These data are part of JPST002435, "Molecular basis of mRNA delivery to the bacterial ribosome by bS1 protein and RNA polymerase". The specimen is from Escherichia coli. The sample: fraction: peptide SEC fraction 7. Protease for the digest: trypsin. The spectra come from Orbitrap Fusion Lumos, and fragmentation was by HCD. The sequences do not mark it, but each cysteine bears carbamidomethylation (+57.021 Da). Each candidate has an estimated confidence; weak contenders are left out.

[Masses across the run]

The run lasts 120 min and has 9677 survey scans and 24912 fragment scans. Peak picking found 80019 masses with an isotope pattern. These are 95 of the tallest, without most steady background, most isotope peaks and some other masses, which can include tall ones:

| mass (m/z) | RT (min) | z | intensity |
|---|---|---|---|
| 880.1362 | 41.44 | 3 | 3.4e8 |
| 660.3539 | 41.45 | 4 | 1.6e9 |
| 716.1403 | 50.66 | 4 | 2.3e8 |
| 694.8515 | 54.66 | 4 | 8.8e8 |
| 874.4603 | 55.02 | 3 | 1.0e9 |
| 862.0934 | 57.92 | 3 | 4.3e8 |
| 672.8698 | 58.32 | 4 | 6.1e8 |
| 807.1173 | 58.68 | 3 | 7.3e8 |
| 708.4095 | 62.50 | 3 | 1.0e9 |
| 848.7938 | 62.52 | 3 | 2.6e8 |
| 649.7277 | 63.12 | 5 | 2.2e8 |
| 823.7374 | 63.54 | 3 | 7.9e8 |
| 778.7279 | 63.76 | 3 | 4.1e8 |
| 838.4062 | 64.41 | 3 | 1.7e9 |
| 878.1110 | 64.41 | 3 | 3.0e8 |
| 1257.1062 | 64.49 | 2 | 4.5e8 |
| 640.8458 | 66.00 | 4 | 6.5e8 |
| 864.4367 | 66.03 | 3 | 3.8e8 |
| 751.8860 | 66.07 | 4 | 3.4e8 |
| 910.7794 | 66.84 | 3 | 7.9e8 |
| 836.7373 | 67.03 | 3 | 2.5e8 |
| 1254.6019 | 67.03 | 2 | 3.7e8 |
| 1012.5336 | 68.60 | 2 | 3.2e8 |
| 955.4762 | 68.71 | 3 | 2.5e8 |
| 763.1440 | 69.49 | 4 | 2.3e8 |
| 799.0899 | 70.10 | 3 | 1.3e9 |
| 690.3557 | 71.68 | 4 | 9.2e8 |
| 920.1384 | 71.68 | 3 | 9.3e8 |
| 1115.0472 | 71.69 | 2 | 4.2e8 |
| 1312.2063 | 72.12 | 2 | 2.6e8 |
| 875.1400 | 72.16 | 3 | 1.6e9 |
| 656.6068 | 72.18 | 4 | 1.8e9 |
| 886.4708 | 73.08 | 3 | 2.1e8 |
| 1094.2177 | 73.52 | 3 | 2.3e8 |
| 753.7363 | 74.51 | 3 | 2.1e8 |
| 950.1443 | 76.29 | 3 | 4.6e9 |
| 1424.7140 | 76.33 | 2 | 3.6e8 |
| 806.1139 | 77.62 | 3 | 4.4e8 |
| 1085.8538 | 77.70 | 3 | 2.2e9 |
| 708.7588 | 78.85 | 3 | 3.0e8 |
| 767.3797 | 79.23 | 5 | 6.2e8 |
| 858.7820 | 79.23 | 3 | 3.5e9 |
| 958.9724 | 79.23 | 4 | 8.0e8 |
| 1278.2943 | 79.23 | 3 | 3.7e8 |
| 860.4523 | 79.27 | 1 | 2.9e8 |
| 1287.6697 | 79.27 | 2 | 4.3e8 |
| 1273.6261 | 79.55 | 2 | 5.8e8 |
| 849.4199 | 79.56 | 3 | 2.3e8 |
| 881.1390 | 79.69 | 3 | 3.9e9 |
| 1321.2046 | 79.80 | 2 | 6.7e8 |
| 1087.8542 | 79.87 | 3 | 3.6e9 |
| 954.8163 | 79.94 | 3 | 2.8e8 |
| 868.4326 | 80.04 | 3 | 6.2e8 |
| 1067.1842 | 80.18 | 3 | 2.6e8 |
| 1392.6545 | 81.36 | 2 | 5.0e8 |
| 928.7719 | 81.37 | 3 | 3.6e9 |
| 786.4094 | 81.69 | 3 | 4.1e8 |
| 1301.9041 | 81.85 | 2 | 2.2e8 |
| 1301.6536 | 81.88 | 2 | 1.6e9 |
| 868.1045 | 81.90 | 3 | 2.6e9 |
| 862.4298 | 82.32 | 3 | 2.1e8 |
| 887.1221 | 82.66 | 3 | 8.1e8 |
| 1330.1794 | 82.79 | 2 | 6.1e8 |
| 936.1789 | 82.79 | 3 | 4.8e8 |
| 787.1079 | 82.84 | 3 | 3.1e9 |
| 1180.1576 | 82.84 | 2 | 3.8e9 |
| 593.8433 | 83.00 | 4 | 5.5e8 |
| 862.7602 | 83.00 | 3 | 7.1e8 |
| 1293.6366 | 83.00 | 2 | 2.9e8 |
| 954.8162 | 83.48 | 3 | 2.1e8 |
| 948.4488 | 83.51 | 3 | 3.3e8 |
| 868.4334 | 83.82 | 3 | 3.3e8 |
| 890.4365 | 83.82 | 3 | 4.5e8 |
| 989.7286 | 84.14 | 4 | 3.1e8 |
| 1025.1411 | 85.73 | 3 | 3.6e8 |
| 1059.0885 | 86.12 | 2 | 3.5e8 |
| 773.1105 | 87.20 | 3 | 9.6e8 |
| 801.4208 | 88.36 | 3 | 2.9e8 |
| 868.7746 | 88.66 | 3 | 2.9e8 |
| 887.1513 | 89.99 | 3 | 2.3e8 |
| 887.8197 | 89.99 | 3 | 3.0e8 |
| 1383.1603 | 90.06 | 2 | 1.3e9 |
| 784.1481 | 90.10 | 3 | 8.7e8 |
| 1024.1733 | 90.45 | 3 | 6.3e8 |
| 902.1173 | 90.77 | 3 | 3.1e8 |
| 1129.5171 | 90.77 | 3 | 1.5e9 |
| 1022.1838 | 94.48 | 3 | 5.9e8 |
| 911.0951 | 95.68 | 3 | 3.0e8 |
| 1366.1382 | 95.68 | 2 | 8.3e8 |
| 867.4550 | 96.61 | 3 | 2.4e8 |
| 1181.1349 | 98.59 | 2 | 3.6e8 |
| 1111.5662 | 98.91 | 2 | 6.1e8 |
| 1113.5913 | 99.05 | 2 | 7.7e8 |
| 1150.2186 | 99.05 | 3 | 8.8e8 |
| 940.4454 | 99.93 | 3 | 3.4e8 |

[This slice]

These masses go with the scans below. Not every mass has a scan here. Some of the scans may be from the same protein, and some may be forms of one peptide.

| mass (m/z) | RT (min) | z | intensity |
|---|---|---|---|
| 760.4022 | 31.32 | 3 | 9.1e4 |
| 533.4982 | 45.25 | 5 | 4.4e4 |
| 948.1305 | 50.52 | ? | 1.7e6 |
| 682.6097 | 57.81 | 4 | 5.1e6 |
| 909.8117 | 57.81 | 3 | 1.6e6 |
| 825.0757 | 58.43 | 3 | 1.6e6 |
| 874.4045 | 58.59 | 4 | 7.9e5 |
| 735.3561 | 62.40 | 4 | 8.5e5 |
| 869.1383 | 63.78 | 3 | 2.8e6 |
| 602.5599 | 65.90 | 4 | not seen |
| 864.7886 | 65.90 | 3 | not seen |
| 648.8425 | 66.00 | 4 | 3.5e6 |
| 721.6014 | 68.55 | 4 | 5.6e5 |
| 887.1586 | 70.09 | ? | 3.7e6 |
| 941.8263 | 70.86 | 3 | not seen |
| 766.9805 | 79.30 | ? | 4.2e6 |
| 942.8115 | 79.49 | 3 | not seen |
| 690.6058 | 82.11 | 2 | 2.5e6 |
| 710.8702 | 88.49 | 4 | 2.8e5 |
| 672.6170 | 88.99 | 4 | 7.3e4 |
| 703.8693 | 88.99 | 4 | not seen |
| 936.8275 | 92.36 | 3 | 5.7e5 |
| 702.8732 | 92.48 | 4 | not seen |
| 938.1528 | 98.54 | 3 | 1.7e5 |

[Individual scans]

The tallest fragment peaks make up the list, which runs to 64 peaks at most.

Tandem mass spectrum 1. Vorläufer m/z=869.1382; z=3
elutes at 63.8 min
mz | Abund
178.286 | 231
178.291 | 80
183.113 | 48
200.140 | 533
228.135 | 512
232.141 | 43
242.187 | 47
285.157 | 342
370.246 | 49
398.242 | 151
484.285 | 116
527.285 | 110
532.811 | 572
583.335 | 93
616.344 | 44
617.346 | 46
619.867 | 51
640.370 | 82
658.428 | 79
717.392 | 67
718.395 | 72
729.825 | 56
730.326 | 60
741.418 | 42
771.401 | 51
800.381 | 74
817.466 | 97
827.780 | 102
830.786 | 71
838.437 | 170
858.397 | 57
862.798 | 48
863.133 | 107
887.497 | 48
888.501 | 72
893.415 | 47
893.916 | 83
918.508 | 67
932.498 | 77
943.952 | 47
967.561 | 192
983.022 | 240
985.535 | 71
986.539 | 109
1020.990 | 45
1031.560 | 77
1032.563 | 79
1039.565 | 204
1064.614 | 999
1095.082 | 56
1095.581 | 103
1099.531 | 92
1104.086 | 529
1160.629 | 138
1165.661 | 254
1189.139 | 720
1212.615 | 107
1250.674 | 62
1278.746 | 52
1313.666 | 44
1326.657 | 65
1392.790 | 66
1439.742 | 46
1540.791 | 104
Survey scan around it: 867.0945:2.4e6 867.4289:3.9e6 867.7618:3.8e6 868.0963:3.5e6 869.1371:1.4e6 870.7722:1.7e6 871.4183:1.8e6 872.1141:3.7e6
Leading candidate: NLGIELTDDQLNITPPPDVNGLKK as its M+1 isotope
Est. probability: 99%
Protein: Catalase HPII (katE, P21179)
Fragment assignments: y10+ = 1064.61 | y22++ = 1189.14 | y10++ = 532.81 | a2+ = 200.14 | y20++ = 1104.09 | b2+ = 228.14 | b3+ = 285.16 | y11+ = 1165.66 | y18++ = 983.02 | y19++ = 1039.57 | y9+ = 967.56 | b8-H2O+ = 838.44 | b4+ = 398.24 | y21++ = 1160.63 | y9++ = 484.29 | b5+ = 527.29 | parent-NH3+++ = 863.13 | b11+ = 1212.62 | b14+ = 1540.79 | y20-NH3++ = 1095.58 | y15++ = 817.47 | y11++ = 583.34 | b10+ = 1099.53 | b6+ = 640.37 | y6+ = 658.43 | y17++ = 932.50 | y23+++ = 830.79 | y13+ = 1392.79 | b12+ = 1326.66 | y20-H2O++ = 1095.08 | y12+ = 1278.75 | a4+ = 370.25 | parent-H2O+++ = 862.80 | internal LK = 242.19 | b13+ = 1439.74 | b7+ = 741.42

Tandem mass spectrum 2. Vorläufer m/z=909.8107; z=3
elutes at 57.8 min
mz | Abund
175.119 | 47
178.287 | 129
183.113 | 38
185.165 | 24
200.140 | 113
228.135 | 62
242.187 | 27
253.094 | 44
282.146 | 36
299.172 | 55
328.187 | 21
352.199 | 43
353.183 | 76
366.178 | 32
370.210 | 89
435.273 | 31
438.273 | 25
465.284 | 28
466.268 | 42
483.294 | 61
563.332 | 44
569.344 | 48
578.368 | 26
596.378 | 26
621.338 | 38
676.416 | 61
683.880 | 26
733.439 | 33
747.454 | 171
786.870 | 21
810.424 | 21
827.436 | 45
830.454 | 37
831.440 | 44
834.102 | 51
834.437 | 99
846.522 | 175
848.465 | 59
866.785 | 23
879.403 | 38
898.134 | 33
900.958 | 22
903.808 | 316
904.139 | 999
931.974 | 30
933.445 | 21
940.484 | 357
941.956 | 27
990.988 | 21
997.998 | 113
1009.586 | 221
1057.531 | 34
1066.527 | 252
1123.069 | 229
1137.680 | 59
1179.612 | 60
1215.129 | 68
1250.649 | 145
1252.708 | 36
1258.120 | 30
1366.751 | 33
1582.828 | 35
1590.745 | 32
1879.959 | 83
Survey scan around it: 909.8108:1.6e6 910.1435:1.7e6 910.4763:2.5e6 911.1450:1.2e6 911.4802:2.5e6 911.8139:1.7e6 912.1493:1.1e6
Leading candidate: QVAAILHDPEASENDKYVALQFLR
Est. probability: 99%
Protein: Fumarate hydratase class I, anaerobic (fumB, P14407)
Fragment assignments: parent-NH3+++ = 904.14 | y16++ = 940.48 | parent-H2O+++ = 903.81 | y18++ = 1066.53 | y19++ = 1123.07 | y8+ = 1009.59 | y7+ = 846.52 | y6+ = 747.45 | y22++ = 1250.65 | a2+ = 200.14 | y17++ = 998.00 | y22+++ iso1 = 834.44 | b4+ = 370.21 | y16+ = 1879.96 | b4-NH3+ = 353.18 | y21++ = 1215.13 | b2+ = 228.14 | b5+ = 483.29 | y5+ = 676.42 | y20++ = 1179.61 | y9+ = 1137.68 | b8+ = 848.47 | b3+ = 299.17 | y22+++ = 834.10 | y9++ = 569.34 | y1+ = 175.12 | y14++ = 827.44 | y4+ = 563.33 | b8-NH3+ = 831.44 | internal HD = 253.09 | b4-H2O+ = 352.20 | b5-NH3+ = 466.27 | b8-H2O+ = 830.45 | b3-NH3+ = 282.15 | y10+ = 1252.71 | y13+ = 1582.83 | b10-NH3+ = 1057.53 | y11+ = 1366.75 | b7+ = 733.44 | internal LHD = 366.18 | b15+ = 1590.75 | y3+ = 435.27 | y16-NH3++ = 931.97 | b5-H2O+ = 465.28 | b6+ = 596.38 | b6-H2O+ = 578.37 | y11++ = 683.88 | b15-H2O++ = 786.87 | y21+++ = 810.42 | b18++ = 990.99

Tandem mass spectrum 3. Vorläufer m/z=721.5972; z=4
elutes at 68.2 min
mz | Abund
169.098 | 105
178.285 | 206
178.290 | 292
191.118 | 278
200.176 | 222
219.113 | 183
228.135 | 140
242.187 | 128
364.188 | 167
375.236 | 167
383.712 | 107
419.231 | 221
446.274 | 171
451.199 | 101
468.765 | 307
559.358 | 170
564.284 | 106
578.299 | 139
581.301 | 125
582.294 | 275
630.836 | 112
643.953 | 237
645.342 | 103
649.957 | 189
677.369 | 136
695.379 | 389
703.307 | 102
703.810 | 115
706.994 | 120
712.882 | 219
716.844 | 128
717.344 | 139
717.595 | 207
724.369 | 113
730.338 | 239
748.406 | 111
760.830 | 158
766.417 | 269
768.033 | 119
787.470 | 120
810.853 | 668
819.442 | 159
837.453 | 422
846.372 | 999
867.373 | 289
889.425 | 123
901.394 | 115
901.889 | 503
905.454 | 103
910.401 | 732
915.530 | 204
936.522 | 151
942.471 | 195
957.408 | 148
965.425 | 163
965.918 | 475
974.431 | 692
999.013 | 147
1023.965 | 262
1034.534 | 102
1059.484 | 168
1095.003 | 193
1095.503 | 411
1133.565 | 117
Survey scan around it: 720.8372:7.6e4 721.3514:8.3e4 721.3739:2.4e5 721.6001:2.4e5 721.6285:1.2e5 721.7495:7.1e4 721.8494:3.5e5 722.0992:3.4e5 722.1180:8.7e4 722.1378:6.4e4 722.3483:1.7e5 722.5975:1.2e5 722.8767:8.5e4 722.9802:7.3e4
Leading candidate: FASYLIAAVQQATNGHCAICETMAQK
Est. probability: 90%
Protein: HTH-type transcriptional regulator MalT (malT, Q8X701)
Fragment assignments: y15++ = 846.37 | y16++ = 910.40 | y17++ = 974.43 | y14++ = 810.85 | y16-NH3++ = 901.89 | y17-NH3++ = 965.92 | b8+ = 837.45 | y20++ iso1 = 1095.50 | b6+ = 695.38 | y7+ = 867.37 | a2+ = 191.12 | b5+ = 582.29 | b7+ = 766.42 | y18++ = 1023.97 | y20+++ = 730.34 | parent-NH3++++ iso1 = 717.60 | y20++ = 1095.00 | y17+++ = 649.96 | b2+ = 219.11 | y19++ = 1059.48 | internal SYL = 364.19 | y17-H2O++ = 965.43 | b8-H2O+ = 819.44 | b9+ = 936.52 | internal VQ = 228.14 | y5+ = 578.30 | parent-NH3++++ = 717.34 | b6-H2O+ = 677.37 | y21+++ = 768.03 | y16-H2O++ = 901.39 | y12++ iso1 = 703.81 | b7-H2O+ = 748.41 | b5-H2O+ = 564.28 | y12++ = 703.31 | b4-H2O+ = 451.20

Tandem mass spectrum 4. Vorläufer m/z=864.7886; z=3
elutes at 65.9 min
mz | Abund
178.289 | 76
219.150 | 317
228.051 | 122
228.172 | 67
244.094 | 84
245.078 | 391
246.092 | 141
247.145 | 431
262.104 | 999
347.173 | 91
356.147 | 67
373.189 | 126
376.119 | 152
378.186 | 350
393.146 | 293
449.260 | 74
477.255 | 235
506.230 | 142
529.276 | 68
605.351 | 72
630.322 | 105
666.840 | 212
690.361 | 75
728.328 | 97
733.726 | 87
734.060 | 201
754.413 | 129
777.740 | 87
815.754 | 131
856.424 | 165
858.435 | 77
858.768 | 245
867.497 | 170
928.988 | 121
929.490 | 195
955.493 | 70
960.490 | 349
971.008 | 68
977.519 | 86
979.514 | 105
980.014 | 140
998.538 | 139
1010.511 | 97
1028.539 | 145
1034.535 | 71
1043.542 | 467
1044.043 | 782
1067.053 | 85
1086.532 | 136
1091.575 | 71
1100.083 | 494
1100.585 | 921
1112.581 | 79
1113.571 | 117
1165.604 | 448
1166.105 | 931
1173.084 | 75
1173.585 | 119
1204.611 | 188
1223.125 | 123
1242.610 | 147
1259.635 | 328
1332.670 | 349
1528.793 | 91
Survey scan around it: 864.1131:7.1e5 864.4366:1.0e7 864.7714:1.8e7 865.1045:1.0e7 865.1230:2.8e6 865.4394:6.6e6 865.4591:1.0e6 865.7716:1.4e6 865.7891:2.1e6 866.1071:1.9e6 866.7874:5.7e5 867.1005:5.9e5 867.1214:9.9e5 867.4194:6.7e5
Leading candidate: AFQLINEQHLEQLPMHEFLVR
Est. probability: 60%
Protein: HTH-type transcriptional regulator MalT (malT, Q8X701), if the peptide is right
Fragment assignments: parent-H2O+++ = 858.77 | y8+ = 1028.54 | y16++ = 1010.51 | b3+ = 347.17 | y17++ = 1067.05

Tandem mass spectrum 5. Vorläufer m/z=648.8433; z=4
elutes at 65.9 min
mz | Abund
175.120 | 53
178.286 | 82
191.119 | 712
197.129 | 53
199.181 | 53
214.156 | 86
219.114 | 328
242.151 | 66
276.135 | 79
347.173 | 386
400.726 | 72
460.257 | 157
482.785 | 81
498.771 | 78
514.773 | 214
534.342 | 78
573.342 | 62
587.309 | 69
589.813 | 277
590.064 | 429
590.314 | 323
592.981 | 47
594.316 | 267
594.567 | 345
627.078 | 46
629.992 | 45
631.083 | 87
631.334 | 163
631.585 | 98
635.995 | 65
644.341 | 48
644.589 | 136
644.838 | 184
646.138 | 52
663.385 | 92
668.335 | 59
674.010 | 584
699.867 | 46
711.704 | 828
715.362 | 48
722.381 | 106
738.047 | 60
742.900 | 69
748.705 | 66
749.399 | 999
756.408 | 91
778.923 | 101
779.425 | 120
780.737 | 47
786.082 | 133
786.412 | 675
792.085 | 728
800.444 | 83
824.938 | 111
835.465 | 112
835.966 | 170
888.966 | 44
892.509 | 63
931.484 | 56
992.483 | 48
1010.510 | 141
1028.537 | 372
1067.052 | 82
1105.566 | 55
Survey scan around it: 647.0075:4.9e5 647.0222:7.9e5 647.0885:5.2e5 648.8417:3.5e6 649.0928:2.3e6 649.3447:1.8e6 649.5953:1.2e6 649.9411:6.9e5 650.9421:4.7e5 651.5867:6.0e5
Leading candidate: AFQLINEQHLEQLPMHEFLVR
Est. probability: 99%
Protein: HTH-type transcriptional regulator MalT (malT, Q8X701)
Fragment assignments: y18+++ = 749.40 | y17+++ = 711.70 | y19+++ = 792.09 | a2+ = 191.12 | y16+++ = 674.01 | b3+ = 347.17 | y8+ = 1028.54 | y19++++ iso1 = 594.57 | b2+ = 219.11 | y19++++ = 594.32 | y8++ = 514.77 | parent-NH3++++ iso1 = 644.84 | y20++++ iso1 = 631.33 | b4+ = 460.26 | y16++ = 1010.51 | parent-NH3++++ = 644.59 | y13++ = 824.94 | y20++++ iso2 = 631.59 | y5+ = 663.39 | y12++ = 756.41 | y20++++ = 631.08 | internal QL-CO = 214.16 | y6+ = 800.44 | y17++ = 1067.05 | internal FQ = 276.14 | y4+ = 534.34 | y6++ = 400.73 | internal QL = 242.15 | y15+++ = 636.00 | b5+ = 573.34 | y7+ = 931.48 | y1+ = 175.12 | parent-H2O++++ = 644.34 | y14+++ = 592.98 | y11++ = 699.87 | y14++ = 888.97

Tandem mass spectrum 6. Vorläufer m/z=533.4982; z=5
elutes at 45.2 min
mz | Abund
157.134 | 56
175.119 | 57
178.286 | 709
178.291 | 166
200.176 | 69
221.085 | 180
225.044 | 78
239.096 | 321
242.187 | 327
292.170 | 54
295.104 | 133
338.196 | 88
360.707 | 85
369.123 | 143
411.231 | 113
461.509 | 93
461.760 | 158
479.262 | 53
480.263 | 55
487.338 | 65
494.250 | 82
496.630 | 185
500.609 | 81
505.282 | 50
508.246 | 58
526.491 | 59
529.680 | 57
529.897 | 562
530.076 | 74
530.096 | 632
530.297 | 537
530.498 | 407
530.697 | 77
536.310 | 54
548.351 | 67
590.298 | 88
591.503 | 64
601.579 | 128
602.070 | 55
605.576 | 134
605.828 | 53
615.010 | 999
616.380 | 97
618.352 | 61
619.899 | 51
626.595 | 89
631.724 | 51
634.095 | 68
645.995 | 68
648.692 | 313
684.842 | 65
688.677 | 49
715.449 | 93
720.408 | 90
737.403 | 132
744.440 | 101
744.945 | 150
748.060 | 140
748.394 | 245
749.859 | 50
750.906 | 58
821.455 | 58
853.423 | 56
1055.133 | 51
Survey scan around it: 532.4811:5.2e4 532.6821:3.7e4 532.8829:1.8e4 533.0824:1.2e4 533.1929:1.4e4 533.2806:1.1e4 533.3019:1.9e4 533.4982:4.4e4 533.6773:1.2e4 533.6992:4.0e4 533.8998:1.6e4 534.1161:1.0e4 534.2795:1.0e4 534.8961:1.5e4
Leading candidate: IIHDLQTPEEPHSAPGILVEALKR
Est. probability: 90%
Protein: Uncharacterized oxidoreductase YeiQ (yeiQ, P33029)
Fragment assignments: y17+++ = 615.01 | parent-NH3^5 = 530.10 | parent-H2O^5 = 529.90 | parent-NH3^5 iso1 = 530.30 | parent-NH3^5 iso2 = 530.50 | y18+++ = 648.69 | y14+++ = 496.63 | y14++ iso1 = 744.95 | b7++ = 411.23 | y14++ = 744.44 | y5+ = 616.38 | y6+ = 715.45 | b6+ = 720.41 | b6++ = 360.71 | parent-NH3^5 iso3 = 530.70 | y10++ = 548.35 | y4+ = 487.34 | b7+ = 821.46 | y1+ = 175.12 | b16-NH3++ = 853.42 | b4+ = 479.26

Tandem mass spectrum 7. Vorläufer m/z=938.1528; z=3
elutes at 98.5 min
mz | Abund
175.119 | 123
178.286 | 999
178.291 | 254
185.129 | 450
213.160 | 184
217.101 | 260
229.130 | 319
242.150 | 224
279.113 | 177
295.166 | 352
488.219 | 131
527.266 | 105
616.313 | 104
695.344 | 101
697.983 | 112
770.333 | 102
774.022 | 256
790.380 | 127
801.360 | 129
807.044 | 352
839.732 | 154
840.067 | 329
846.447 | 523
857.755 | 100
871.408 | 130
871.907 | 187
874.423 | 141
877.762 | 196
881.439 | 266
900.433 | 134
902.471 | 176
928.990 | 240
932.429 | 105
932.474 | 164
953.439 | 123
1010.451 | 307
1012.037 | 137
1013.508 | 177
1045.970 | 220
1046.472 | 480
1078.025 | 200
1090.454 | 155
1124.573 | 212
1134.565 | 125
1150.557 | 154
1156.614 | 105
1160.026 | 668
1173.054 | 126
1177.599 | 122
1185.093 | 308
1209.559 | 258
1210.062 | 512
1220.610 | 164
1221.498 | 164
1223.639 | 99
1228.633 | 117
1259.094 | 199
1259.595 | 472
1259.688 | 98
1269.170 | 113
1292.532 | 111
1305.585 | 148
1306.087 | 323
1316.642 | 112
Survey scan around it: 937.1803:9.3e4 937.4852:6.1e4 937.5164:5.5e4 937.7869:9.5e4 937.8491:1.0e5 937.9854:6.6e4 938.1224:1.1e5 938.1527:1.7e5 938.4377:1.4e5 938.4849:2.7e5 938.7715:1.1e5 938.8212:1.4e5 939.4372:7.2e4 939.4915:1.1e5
Leading candidate: WPTEYLPGIFNASLVDEVLDIHQR
Est. probability: 60%
Protein: Cysteine synthase B (cysM, P16703), if the peptide is right
Fragment assignments: y9+ = 1124.57 | parent-NH3+++ = 932.47 | y18++ = 1012.04 | b6+ = 790.38 | y1+ = 175.12 | y10+ = 1223.64

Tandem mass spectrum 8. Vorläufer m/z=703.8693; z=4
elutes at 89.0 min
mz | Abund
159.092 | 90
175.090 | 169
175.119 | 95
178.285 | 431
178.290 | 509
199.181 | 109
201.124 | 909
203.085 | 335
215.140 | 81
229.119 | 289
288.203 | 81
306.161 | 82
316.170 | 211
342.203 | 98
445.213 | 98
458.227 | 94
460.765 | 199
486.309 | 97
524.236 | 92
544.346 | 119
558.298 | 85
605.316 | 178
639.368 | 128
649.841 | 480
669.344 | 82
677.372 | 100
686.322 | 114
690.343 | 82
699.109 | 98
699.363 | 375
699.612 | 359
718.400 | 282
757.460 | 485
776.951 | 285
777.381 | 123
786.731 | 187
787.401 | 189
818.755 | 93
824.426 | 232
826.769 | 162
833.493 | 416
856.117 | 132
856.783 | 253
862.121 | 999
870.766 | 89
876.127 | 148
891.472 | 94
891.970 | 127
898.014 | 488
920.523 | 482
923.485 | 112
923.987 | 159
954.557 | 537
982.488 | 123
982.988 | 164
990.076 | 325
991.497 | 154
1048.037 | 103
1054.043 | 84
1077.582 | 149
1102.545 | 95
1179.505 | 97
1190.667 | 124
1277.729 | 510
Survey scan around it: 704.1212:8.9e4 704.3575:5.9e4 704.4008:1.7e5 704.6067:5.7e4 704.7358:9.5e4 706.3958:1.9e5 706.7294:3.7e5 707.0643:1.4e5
Leading candidate: DILLNHAW(+3.99)SLFNHSELSLLEESLK
Est. probability: 35%
Protein: HTH-type transcriptional regulator MalT (malT, Q8X701), if the peptide is right
Fragment assignments: y22+++ = 862.12 | a2+ = 201.12 | parent-H2O++++ = 699.36 | parent-NH3++++ = 699.61 | b2+ = 229.12 | y6+ = 718.40 | y21+++ = 824.43 | y20+++ = 786.73 | y5+ = 605.32 | b17-NH3++ = 982.99 | y16++ iso1 = 923.99 | b17++ = 991.50 | b17-H2O++ = 982.49 | y16++ = 923.49 | b18++ = 1048.04 | b3+ = 342.20 | immonium W = 159.09 | y18++ = 1054.04

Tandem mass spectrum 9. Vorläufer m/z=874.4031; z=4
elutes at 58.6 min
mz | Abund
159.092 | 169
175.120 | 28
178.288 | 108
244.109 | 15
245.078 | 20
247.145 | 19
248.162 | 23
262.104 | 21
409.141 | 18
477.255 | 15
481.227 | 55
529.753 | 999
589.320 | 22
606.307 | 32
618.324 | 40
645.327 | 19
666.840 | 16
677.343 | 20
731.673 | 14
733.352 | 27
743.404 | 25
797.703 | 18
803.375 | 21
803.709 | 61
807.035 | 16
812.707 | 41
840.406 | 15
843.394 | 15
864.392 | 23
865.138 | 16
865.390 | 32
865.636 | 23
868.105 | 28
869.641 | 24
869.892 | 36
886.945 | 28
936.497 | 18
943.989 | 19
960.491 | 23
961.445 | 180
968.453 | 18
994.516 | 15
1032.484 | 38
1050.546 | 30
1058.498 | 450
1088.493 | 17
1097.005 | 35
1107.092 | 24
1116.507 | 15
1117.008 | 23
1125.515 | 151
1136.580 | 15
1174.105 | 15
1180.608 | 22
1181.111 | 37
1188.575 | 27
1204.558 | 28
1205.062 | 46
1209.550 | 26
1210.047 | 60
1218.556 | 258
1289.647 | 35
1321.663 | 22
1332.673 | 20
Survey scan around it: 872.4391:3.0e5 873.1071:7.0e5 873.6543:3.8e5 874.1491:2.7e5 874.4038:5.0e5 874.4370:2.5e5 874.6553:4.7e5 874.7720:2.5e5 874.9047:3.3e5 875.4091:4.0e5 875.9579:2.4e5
Leading candidate: EDGDYHNWTGCGNTLNLSHPAVVDYASACLR as its M+2 isotope
Est. probability: 45%
Competing matches: EDGDYHNWTGCGN(+0.98)TLNLSHPAVVDYASACLR as its M+1 isotope - 10%
Protein: Glycogen debranching enzyme (glgX, Q8X6X8), if the peptide is right
Fragment assignments (first sequence): immonium W = 159.09 | parent-NH3++++ iso1 = 869.89 | y5+ = 606.31 | y16++ = 886.95 | y1+ = 175.12 | parent-NH3++++ = 869.64 | y12+ = 1321.66 | y6+ = 677.34 | b2+ = 245.08 | y7+ = 840.41

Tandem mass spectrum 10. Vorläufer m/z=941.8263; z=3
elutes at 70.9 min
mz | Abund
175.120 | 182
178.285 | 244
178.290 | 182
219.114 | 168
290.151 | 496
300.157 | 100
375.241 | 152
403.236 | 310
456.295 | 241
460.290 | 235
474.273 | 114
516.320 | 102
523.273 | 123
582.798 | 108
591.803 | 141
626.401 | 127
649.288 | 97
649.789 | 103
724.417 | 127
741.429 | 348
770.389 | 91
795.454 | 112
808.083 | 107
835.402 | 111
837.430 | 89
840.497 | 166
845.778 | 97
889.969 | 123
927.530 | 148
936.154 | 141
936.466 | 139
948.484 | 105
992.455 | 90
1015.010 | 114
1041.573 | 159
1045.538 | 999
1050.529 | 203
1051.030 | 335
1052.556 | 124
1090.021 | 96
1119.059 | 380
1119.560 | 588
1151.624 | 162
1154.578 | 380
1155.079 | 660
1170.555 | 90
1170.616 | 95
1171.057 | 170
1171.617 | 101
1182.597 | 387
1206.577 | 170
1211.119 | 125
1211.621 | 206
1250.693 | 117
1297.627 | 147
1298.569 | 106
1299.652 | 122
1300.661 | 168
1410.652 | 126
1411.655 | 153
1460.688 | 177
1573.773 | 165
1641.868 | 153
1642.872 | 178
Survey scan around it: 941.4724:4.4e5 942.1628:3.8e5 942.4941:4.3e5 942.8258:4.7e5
Leading candidate: FAALIAHAQEVVLYDHPLEMDLTAR
Est. probability: 99%
Protein: Protein FdhE (fdhE, P13024)
Fragment assignments: y9+ = 1045.54 | y20++ iso1 = 1155.08 | y19++ iso1 = 1119.56 | b3+ = 290.15 | y10+ = 1182.60 | y19++ = 1119.06 | y20++ = 1154.58 | y18++ iso1 = 1051.03 | b4+ = 403.24 | y4+ = 460.29 | y21++ iso1 = 1211.62 | y18++ = 1050.53 | y1+ = 175.12 | b15+ iso1 = 1642.87 | y12+ = 1460.69 | b2+ = 219.11 | y13+ = 1573.77 | b11+ = 1151.62 | b15+ = 1641.87 | a4+ = 375.24 | y11+ = 1297.63 | parent-NH3+++ = 936.15 | y10++ = 591.80 | b7+ = 724.42 | y21++ = 1211.12 | b10+ = 1052.56 | b16++ = 889.97 | y9++ = 523.27 | b12+ = 1250.69 | y17++ = 1015.01 | b8+ = 795.45 | y7+ = 835.40 | y10-H2O++ = 582.80 | y8+ = 948.48 | b5+ = 516.32

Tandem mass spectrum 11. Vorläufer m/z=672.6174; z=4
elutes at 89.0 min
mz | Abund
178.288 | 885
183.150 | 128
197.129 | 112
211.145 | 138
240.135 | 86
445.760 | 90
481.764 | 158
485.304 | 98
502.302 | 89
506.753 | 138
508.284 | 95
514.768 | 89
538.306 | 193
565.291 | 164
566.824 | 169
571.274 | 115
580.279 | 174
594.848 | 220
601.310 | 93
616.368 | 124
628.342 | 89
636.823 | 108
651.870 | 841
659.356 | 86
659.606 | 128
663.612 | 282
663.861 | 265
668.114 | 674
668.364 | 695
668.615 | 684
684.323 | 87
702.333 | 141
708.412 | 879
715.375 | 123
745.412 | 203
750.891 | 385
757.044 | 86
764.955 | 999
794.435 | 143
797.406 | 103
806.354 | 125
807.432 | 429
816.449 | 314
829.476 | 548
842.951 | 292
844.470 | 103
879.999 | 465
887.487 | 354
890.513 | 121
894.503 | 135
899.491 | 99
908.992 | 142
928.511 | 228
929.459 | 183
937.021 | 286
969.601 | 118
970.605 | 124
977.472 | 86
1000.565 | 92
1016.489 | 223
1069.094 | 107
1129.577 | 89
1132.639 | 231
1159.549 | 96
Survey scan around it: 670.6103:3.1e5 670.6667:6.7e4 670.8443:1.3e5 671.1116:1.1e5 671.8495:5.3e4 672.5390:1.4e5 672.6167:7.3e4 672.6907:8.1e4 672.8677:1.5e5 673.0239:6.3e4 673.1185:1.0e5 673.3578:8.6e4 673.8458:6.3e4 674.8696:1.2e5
Leading candidate: EKSVEELNTELLNLLREQFNLR
Est. probability: 90%
Protein: Large ribosomal subunit protein uL29 (rpmC, P0A7M8)
Fragment assignments: y12++ = 764.96 | y11++ = 708.41 | y10++ = 651.87 | parent-NH3++++ = 668.36 | parent-NH3++++ iso1 = 668.62 | parent-H2O++++ = 668.11 | y13++ = 829.48 | y14++ = 880.00 | y15++ = 937.02 | y15-NH3++ = 928.51 | y9++ = 594.85 | y8++ = 538.31 | b8+ = 929.46 | b10++ = 580.28 | y7++ = 481.76 | b6+ = 702.33 | b9-H2O++ = 506.75 | b10-H2O++ = 571.27 | b11++ = 636.82 | b7-H2O+ = 797.41 | b10+ = 1159.55 | b6-H2O+ = 684.32 | b2-H2O+ = 240.14

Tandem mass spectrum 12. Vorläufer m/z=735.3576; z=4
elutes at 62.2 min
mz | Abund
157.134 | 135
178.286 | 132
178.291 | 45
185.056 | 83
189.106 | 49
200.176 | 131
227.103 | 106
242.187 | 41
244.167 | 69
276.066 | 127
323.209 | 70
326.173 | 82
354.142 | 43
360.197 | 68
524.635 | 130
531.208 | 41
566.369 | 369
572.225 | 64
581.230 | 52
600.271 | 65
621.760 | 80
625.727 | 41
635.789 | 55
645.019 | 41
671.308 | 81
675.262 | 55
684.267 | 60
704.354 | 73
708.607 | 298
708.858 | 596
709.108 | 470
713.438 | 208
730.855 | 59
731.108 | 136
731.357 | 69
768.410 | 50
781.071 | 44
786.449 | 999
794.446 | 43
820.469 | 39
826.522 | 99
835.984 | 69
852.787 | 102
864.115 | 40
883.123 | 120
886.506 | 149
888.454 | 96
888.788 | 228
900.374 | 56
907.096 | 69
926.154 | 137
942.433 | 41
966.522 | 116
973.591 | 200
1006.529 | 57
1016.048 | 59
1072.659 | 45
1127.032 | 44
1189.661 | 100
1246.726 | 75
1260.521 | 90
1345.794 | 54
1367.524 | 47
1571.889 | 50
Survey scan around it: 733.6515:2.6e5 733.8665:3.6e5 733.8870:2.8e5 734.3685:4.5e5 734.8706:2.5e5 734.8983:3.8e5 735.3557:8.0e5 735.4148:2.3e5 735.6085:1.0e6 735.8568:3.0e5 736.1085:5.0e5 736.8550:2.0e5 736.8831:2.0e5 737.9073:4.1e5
Leading candidate: DCGCKP(+15.99)CICTVPEVSSVFIFPPKPK
Est. probability: 70%
Fragment assignments: y14++ = 786.45 | y5+ = 566.37 | y23+++ iso1 = 888.79 | y6+ = 713.44 | y8+ = 973.59 | y16++ = 886.51 | parent-NH3++++ = 731.11 | y14+++ = 524.64 | b2+ = 276.07 | y17++ = 966.52 | internal PE = 227.10 | y7+ = 826.52 | y23+++ = 888.45 | internal VPE = 326.17 | y11+ = 1246.73 | internal PPK = 323.21 | parent-NH3++++ iso1 = 731.36 | y2+ = 244.17 | y15++ = 835.98 | b11++ = 684.27 | parent-H2O++++ = 730.86 | b11-H2O++ = 675.26 | y12+ = 1345.79 | y14+ = 1571.89 | b11+ = 1367.52 | y9+ = 1072.66 | b10-H2O++ = 625.73

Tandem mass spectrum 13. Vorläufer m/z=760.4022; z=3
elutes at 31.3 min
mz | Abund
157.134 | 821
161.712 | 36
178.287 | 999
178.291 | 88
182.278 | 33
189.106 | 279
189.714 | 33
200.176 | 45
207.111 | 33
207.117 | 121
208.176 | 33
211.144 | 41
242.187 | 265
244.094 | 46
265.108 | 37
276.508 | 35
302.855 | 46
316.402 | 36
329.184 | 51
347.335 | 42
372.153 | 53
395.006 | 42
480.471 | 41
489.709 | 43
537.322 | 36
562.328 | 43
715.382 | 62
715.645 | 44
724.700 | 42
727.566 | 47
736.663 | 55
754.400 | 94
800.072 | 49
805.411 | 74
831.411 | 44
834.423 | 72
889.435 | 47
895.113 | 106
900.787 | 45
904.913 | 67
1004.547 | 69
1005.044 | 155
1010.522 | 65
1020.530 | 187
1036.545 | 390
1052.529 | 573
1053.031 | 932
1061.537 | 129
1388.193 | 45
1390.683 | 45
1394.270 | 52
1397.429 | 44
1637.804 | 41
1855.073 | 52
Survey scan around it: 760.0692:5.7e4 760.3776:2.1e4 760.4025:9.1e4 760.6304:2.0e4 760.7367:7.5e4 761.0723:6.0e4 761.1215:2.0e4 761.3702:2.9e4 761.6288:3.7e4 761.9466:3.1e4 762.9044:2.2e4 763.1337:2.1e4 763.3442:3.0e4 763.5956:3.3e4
Leading candidate: unknown

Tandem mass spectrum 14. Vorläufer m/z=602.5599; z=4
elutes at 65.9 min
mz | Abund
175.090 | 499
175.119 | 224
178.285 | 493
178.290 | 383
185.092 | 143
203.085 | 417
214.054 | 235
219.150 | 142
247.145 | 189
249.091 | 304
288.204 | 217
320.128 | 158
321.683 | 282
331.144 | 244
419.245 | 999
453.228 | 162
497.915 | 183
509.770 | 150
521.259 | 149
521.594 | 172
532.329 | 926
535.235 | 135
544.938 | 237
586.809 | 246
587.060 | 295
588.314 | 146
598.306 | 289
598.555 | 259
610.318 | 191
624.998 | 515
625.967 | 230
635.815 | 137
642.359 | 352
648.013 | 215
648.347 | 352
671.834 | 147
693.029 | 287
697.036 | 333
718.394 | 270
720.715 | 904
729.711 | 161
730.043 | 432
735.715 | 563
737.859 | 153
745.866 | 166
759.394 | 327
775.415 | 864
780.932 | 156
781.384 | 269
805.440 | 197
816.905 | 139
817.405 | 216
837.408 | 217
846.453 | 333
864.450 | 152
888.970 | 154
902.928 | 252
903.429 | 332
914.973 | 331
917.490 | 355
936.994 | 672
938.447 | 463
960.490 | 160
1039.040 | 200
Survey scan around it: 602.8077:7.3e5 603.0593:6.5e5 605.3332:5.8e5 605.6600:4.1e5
Leading candidate: MAQGFPSEAIHHALAAGDALMLR
Est. probability: 99%
Protein: HTH-type transcriptional regulator MalT (malT, Q8X701)
Fragment assignments: y3+ = 419.25 | y4+ = 532.33 | y7+ = 775.42 | y18++ = 936.99 | y21+++ = 735.72 | y18+++ = 625.00 | a2+ = 175.09 | b19++ = 938.45 | b2+ = 203.09 | y9+ = 917.49 | y8+ = 846.45 | b18++ iso1 = 903.43 | y22+++ = 759.39 | parent-NH3++++ = 598.31 | y20+++ = 693.03 | y6+ = 718.39 | b15++ = 781.38 | parent-NH3++++ iso1 = 598.56 | b18++ = 902.93 | b3+ = 331.14 | b16+++ = 544.94 | b19+++ = 625.97 | y1+ = 175.12 | y2+ = 288.20 | b16++ iso1 = 817.41 | y20++ = 1039.04 | b15+++ iso1 = 521.59 | b14++ = 745.87 | b15+++ = 521.26 | internal PS = 185.09 | b16++ = 816.91 | b5+ = 535.24

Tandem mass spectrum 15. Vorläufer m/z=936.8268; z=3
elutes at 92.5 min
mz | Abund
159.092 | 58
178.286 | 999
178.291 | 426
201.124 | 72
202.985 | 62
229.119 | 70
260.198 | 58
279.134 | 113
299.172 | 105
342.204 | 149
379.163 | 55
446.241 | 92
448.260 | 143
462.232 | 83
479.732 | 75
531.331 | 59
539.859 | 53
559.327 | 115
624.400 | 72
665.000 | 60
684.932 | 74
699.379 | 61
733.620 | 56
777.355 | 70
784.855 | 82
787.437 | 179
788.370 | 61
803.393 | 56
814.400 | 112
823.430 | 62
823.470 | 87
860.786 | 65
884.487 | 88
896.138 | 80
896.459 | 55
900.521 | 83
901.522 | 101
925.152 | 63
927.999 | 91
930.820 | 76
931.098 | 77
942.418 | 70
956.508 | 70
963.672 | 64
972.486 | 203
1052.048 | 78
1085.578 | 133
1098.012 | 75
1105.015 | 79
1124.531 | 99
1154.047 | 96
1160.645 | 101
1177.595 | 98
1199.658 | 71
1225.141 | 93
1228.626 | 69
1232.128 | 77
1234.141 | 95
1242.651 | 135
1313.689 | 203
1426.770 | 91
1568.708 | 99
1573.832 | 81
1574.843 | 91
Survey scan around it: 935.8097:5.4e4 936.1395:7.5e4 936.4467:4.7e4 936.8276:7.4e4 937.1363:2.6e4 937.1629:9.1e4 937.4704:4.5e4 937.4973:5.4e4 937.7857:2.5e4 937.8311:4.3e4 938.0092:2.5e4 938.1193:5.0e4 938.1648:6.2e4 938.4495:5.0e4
Leading candidate: DILLNHAWSLFNHSELSLLEESLK
Est. probability: 90%
Protein: HTH-type transcriptional regulator MalT (malT, Q8X701)
Fragment assignments: b3+ = 342.20 | y10+ = 1160.65 | y20++ = 1177.60 | y21++ = 1234.14 | y21-H2O++ = 1225.14 | y18++ = 1052.05 | parent-H2O+++ = 930.82 | a2+ = 201.12 | b2+ = 229.12 | y22+++ = 860.79 | y14++ = 823.43 | immonium W = 159.09 | y2+ = 260.20

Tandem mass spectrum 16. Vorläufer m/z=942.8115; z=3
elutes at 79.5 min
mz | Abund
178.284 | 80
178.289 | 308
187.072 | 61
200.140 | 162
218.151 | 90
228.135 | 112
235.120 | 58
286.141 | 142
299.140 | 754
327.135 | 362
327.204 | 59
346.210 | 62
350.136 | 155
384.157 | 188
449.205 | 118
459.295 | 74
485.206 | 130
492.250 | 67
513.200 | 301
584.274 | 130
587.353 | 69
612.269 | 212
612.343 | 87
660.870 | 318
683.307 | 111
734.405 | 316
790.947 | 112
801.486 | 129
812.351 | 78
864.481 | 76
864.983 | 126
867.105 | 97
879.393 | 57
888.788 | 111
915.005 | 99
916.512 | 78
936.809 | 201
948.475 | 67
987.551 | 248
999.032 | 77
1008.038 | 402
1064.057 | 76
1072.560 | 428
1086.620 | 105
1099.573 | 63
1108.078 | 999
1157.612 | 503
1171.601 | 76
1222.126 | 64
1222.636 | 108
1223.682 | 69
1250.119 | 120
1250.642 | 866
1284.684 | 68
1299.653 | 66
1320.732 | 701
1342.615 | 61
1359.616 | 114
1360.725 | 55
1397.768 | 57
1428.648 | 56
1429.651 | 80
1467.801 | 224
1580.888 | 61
Leading candidate: YYGEVAEEGTFLFPHVADTLGALQAK
Est. probability: 99%
Protein: Phosphoglycolate phosphatase (gph, P58422)
Fragment assignments: y21++ = 1108.08 | y24++ = 1250.64 | a2+ = 299.14 | y13+ = 1320.73 | y22++ = 1157.61 | y20++ = 1072.56 | y19++ = 1008.04 | b2+ = 327.14 | y13++ = 660.87 | y14++ = 734.41 | b4+ = 513.20 | y10+ = 987.55 | y14+ = 1467.80 | b5+ = 612.27 | parent-H2O+++ = 936.81 | b3+ = 384.16 | y2-H2O+ = 200.14 | internal YGE = 350.14 | internal GEV = 286.14 | a5+ = 584.27 | a4+ = 485.21 | y8+ = 801.49 | y16++ iso1 = 864.98 | internal YGEV = 449.21 | b12+ = 1359.62 | y15++ = 790.95 | b6+ = 683.31 | y23++ iso1 = 1222.64 | y11+ = 1086.62 | y17++ = 915.01 | y2+ = 218.15 | y12++ = 612.34 | b7+ = 812.35 | y9+ = 916.51 | y19-H2O++ = 999.03 | y16++ = 864.48 | y4+ = 459.30 | y6+ = 587.35 | y12+ = 1223.68 | y23++ = 1222.13 | y21-NH3++ = 1099.57 | y3+ = 346.21 | y15+ = 1580.89 | internal GE = 187.07 | internal PH = 235.12

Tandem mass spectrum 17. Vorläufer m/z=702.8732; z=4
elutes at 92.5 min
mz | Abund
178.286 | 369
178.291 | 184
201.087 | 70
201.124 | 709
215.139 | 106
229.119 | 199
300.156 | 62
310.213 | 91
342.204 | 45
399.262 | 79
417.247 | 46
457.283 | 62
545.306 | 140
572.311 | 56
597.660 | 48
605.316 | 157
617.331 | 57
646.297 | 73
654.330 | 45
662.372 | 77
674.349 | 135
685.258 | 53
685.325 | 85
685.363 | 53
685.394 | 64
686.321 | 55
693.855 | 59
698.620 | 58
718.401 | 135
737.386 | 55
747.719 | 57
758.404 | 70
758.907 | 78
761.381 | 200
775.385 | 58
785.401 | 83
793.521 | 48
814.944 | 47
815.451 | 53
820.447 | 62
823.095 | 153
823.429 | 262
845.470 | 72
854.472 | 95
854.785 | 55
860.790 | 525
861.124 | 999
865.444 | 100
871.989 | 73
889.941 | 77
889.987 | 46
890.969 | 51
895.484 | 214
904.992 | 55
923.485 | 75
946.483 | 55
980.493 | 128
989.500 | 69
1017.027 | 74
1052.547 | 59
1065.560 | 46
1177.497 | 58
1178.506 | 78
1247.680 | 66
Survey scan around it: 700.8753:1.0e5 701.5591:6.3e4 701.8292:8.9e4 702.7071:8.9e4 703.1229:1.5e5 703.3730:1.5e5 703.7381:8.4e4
The same neutral mass as scan 15, at another charge and at about the same time. Shared peaks include that scan's b2+, b3+, y14++ and y22+++.
Leading candidate: DILLNHAWSLFNHSELSLLEESLK
Est. probability: 90%
Protein: HTH-type transcriptional regulator MalT (malT, Q8X701)
Fragment assignments: y22+++ iso1 = 861.12 | a2+ = 201.12 | y22+++ = 860.79 | y14++ = 823.43 | b2+ = 229.12 | y5+ = 605.32 | y21+++ = 823.10 | y6+ = 718.40 | b17-H2O++ = 980.49 | y20+++ = 785.40 | y16++ = 923.49 | b17++ = 989.50 | y11+ = 1247.68 | parent-NH3++++ = 698.62 | y10-NH3++ = 572.31 | b8-NH3+ = 946.48 | b3+ = 342.20

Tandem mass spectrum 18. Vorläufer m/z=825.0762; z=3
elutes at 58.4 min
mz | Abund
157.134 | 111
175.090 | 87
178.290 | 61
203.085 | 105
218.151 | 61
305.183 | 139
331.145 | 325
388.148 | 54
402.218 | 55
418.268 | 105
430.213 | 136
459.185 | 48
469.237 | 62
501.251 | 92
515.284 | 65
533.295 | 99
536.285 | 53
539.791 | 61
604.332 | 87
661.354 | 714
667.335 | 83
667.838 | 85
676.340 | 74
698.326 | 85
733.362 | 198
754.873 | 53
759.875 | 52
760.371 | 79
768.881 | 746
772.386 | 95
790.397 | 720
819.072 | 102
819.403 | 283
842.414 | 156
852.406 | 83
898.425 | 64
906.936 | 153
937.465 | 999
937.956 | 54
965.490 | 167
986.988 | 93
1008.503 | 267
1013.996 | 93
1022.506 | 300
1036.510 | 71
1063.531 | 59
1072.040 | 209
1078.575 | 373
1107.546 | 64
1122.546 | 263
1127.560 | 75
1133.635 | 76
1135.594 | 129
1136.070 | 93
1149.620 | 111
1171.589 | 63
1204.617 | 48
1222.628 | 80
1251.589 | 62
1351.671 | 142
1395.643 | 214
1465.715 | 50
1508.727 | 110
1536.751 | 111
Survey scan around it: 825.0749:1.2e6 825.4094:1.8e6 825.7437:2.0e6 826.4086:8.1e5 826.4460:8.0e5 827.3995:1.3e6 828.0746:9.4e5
Leading candidate: MAQVAVDHILGSENAFEGADLSAK
Est. probability: 99%
Protein: Nitrite reductase (NADH) large subunit (nirB, P08201)
Fragment assignments: y9+ = 937.47 | b15++ = 768.88 | y8+ = 790.40 | y7+ = 661.35 | b10+ = 1078.58 | b3+ = 331.15 | y20++ = 1022.51 | parent-NH3+++ = 819.40 | y10+ = 1008.50 | y11+ = 1122.55 | y14+ = 1395.64 | y21++ = 1072.04 | b14++ = 733.36 | b9+ = 965.49 | b16++ = 842.41 | b17++ = 906.94 | b13+ = 1351.67 | y3+ = 305.18 | b4+ = 430.21 | b11+ = 1135.59 | b15+ = 1536.75 | y15+ = 1508.73 | b2+ = 203.09 | y4+ = 418.27 | parent-H2O+++ = 819.07 | y5+ = 533.30 | y8-H2O+ = 772.39 | y20-NH3++ = 1014.00 | y22++ = 1136.07 | y19++ = 986.99 | b5+ = 501.25 | a2+ = 175.09 | y6+ = 604.33 | y14++ = 698.33 | b13-H2O++ iso1 = 667.84 | b13-H2O++ = 667.34 | b8+ = 852.41 | b12+ = 1222.63 | b15-NH3++ = 760.37 | y22-NH3++ = 1127.56 | b13++ = 676.34 | y5-H2O+ = 515.28 | b17-NH3++ = 898.43 | y23++ = 1171.59 | y9++ = 469.24 | y12+ = 1251.59 | b10++ = 539.79 | y2+ = 218.15 | y21-NH3++ = 1063.53 | a4+ = 402.22 | internal GSEN = 388.15 | y15++ = 754.87 | b15-H2O++ = 759.88 | b14+ = 1465.72 | b12-H2O+ = 1204.62

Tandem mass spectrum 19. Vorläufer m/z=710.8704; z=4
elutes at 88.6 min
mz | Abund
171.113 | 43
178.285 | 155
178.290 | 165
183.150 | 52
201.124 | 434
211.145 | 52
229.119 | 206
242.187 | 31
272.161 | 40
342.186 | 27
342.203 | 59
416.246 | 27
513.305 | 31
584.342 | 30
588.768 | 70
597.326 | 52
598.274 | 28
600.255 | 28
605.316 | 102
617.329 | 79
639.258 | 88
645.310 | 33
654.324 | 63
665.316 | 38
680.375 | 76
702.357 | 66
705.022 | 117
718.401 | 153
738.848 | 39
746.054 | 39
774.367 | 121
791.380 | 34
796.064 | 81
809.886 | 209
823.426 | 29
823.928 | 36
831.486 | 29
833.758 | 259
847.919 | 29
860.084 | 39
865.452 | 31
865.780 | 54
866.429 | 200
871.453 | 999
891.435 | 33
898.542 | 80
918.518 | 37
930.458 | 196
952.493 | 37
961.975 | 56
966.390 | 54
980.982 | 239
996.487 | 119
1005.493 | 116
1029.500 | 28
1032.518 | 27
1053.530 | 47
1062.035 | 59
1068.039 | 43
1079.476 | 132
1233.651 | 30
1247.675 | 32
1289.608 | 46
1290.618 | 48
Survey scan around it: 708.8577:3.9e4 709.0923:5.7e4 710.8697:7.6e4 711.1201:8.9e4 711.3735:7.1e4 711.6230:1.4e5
Leading candidate: DILLNHAW(+31.99)SLFNHSELSLLEESLK
Est. probability: 40%
Protein: HTH-type transcriptional regulator MalT (malT, Q8X701), if the peptide is right
Fragment assignments: y22+++ = 871.45 | a2+ = 201.12 | y21+++ = 833.76 | b2+ = 229.12 | y6+ = 718.40 | b17-H2O++ = 996.49 | b17++ = 1005.49 | y5+ = 605.32 | y20+++ = 796.06 | b18++ = 1062.04 | b3+ = 342.20 | b16++ = 961.98 | b18-NH3++ = 1053.53 | y18++ = 1068.04 | b19+++ = 746.05 | y8+ = 918.52 | y14++ iso1 = 823.93 | y11+ = 1247.68 | y2-H2O+ = 242.19 | y7+ = 831.49 | y14++ = 823.43 | y7++ = 416.25 | y17++ = 1032.52

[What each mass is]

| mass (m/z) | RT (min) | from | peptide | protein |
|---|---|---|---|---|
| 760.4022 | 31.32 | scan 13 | unknown | - |
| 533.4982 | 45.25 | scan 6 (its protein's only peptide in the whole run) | IIHDLQTPEEPHSAPGILVEALKR | yeiQ (rests on one peptide) |
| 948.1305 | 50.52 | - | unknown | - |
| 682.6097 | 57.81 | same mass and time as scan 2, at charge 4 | QVAAILHDPEASENDKYVALQFLR | fumB |
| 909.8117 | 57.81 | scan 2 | QVAAILHDPEASENDKYVALQFLR | fumB |
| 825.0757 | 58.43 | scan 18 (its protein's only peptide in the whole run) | MAQVAVDHILGSENAFEGADLSAK | nirB (rests on one peptide) |
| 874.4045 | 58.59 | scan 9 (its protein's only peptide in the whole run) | EDGDYHNWTGCGNTLNLSHPAVVDYASACLR as its M+2 isotope (only a guess) | glgX, if the peptide is right (rests on one peptide) |
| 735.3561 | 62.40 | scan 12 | DCGCKP(+15.99)CICTVPEVSSVFIFPPKPK (uncertain) | - |
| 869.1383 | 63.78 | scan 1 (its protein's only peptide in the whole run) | NLGIELTDDQLNITPPPDVNGLKK as its M+1 isotope | katE (rests on one peptide) |
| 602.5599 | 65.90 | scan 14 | MAQGFPSEAIHHALAAGDALMLR | malT |
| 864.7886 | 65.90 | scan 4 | AFQLINEQHLEQLPMHEFLVR (uncertain) | malT, if the peptide is right |
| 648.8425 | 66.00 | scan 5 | AFQLINEQHLEQLPMHEFLVR | malT |
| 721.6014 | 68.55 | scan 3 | FASYLIAAVQQATNGHCAICETMAQK | malT |
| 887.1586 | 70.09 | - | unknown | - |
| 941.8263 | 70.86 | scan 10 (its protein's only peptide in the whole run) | FAALIAHAQEVVLYDHPLEMDLTAR | fdhE (rests on one peptide) |
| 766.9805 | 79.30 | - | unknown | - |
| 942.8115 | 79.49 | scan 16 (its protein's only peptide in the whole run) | YYGEVAEEGTFLFPHVADTLGALQAK | gph (rests on one peptide) |
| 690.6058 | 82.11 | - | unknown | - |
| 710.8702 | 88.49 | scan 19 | DILLNHAW(+31.99)SLFNHSELSLLEESLK (only a guess) | malT, if the peptide is right |
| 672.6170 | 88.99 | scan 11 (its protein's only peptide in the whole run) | EKSVEELNTELLNLLREQFNLR | rpmC (rests on one peptide) |
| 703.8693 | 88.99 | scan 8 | DILLNHAW(+3.99)SLFNHSELSLLEESLK (only a guess) | malT, if the peptide is right |
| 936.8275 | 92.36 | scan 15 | DILLNHAWSLFNHSELSLLEESLK | malT |
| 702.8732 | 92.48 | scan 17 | DILLNHAWSLFNHSELSLLEESLK | malT |
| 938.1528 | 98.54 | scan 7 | WPTEYLPGIFNASLVDEVLDIHQR (uncertain) | cysM, if the peptide is right |

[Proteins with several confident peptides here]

- Scans 3, 5, 14, 15 and 17: 4 peptides of HTH-type transcriptional regulator MalT (malT, Q8X701). These scans cover residues 74-99, 352-398 and 554-574 of its 901 residues. Scans 4, 8 and 19 may belong here too.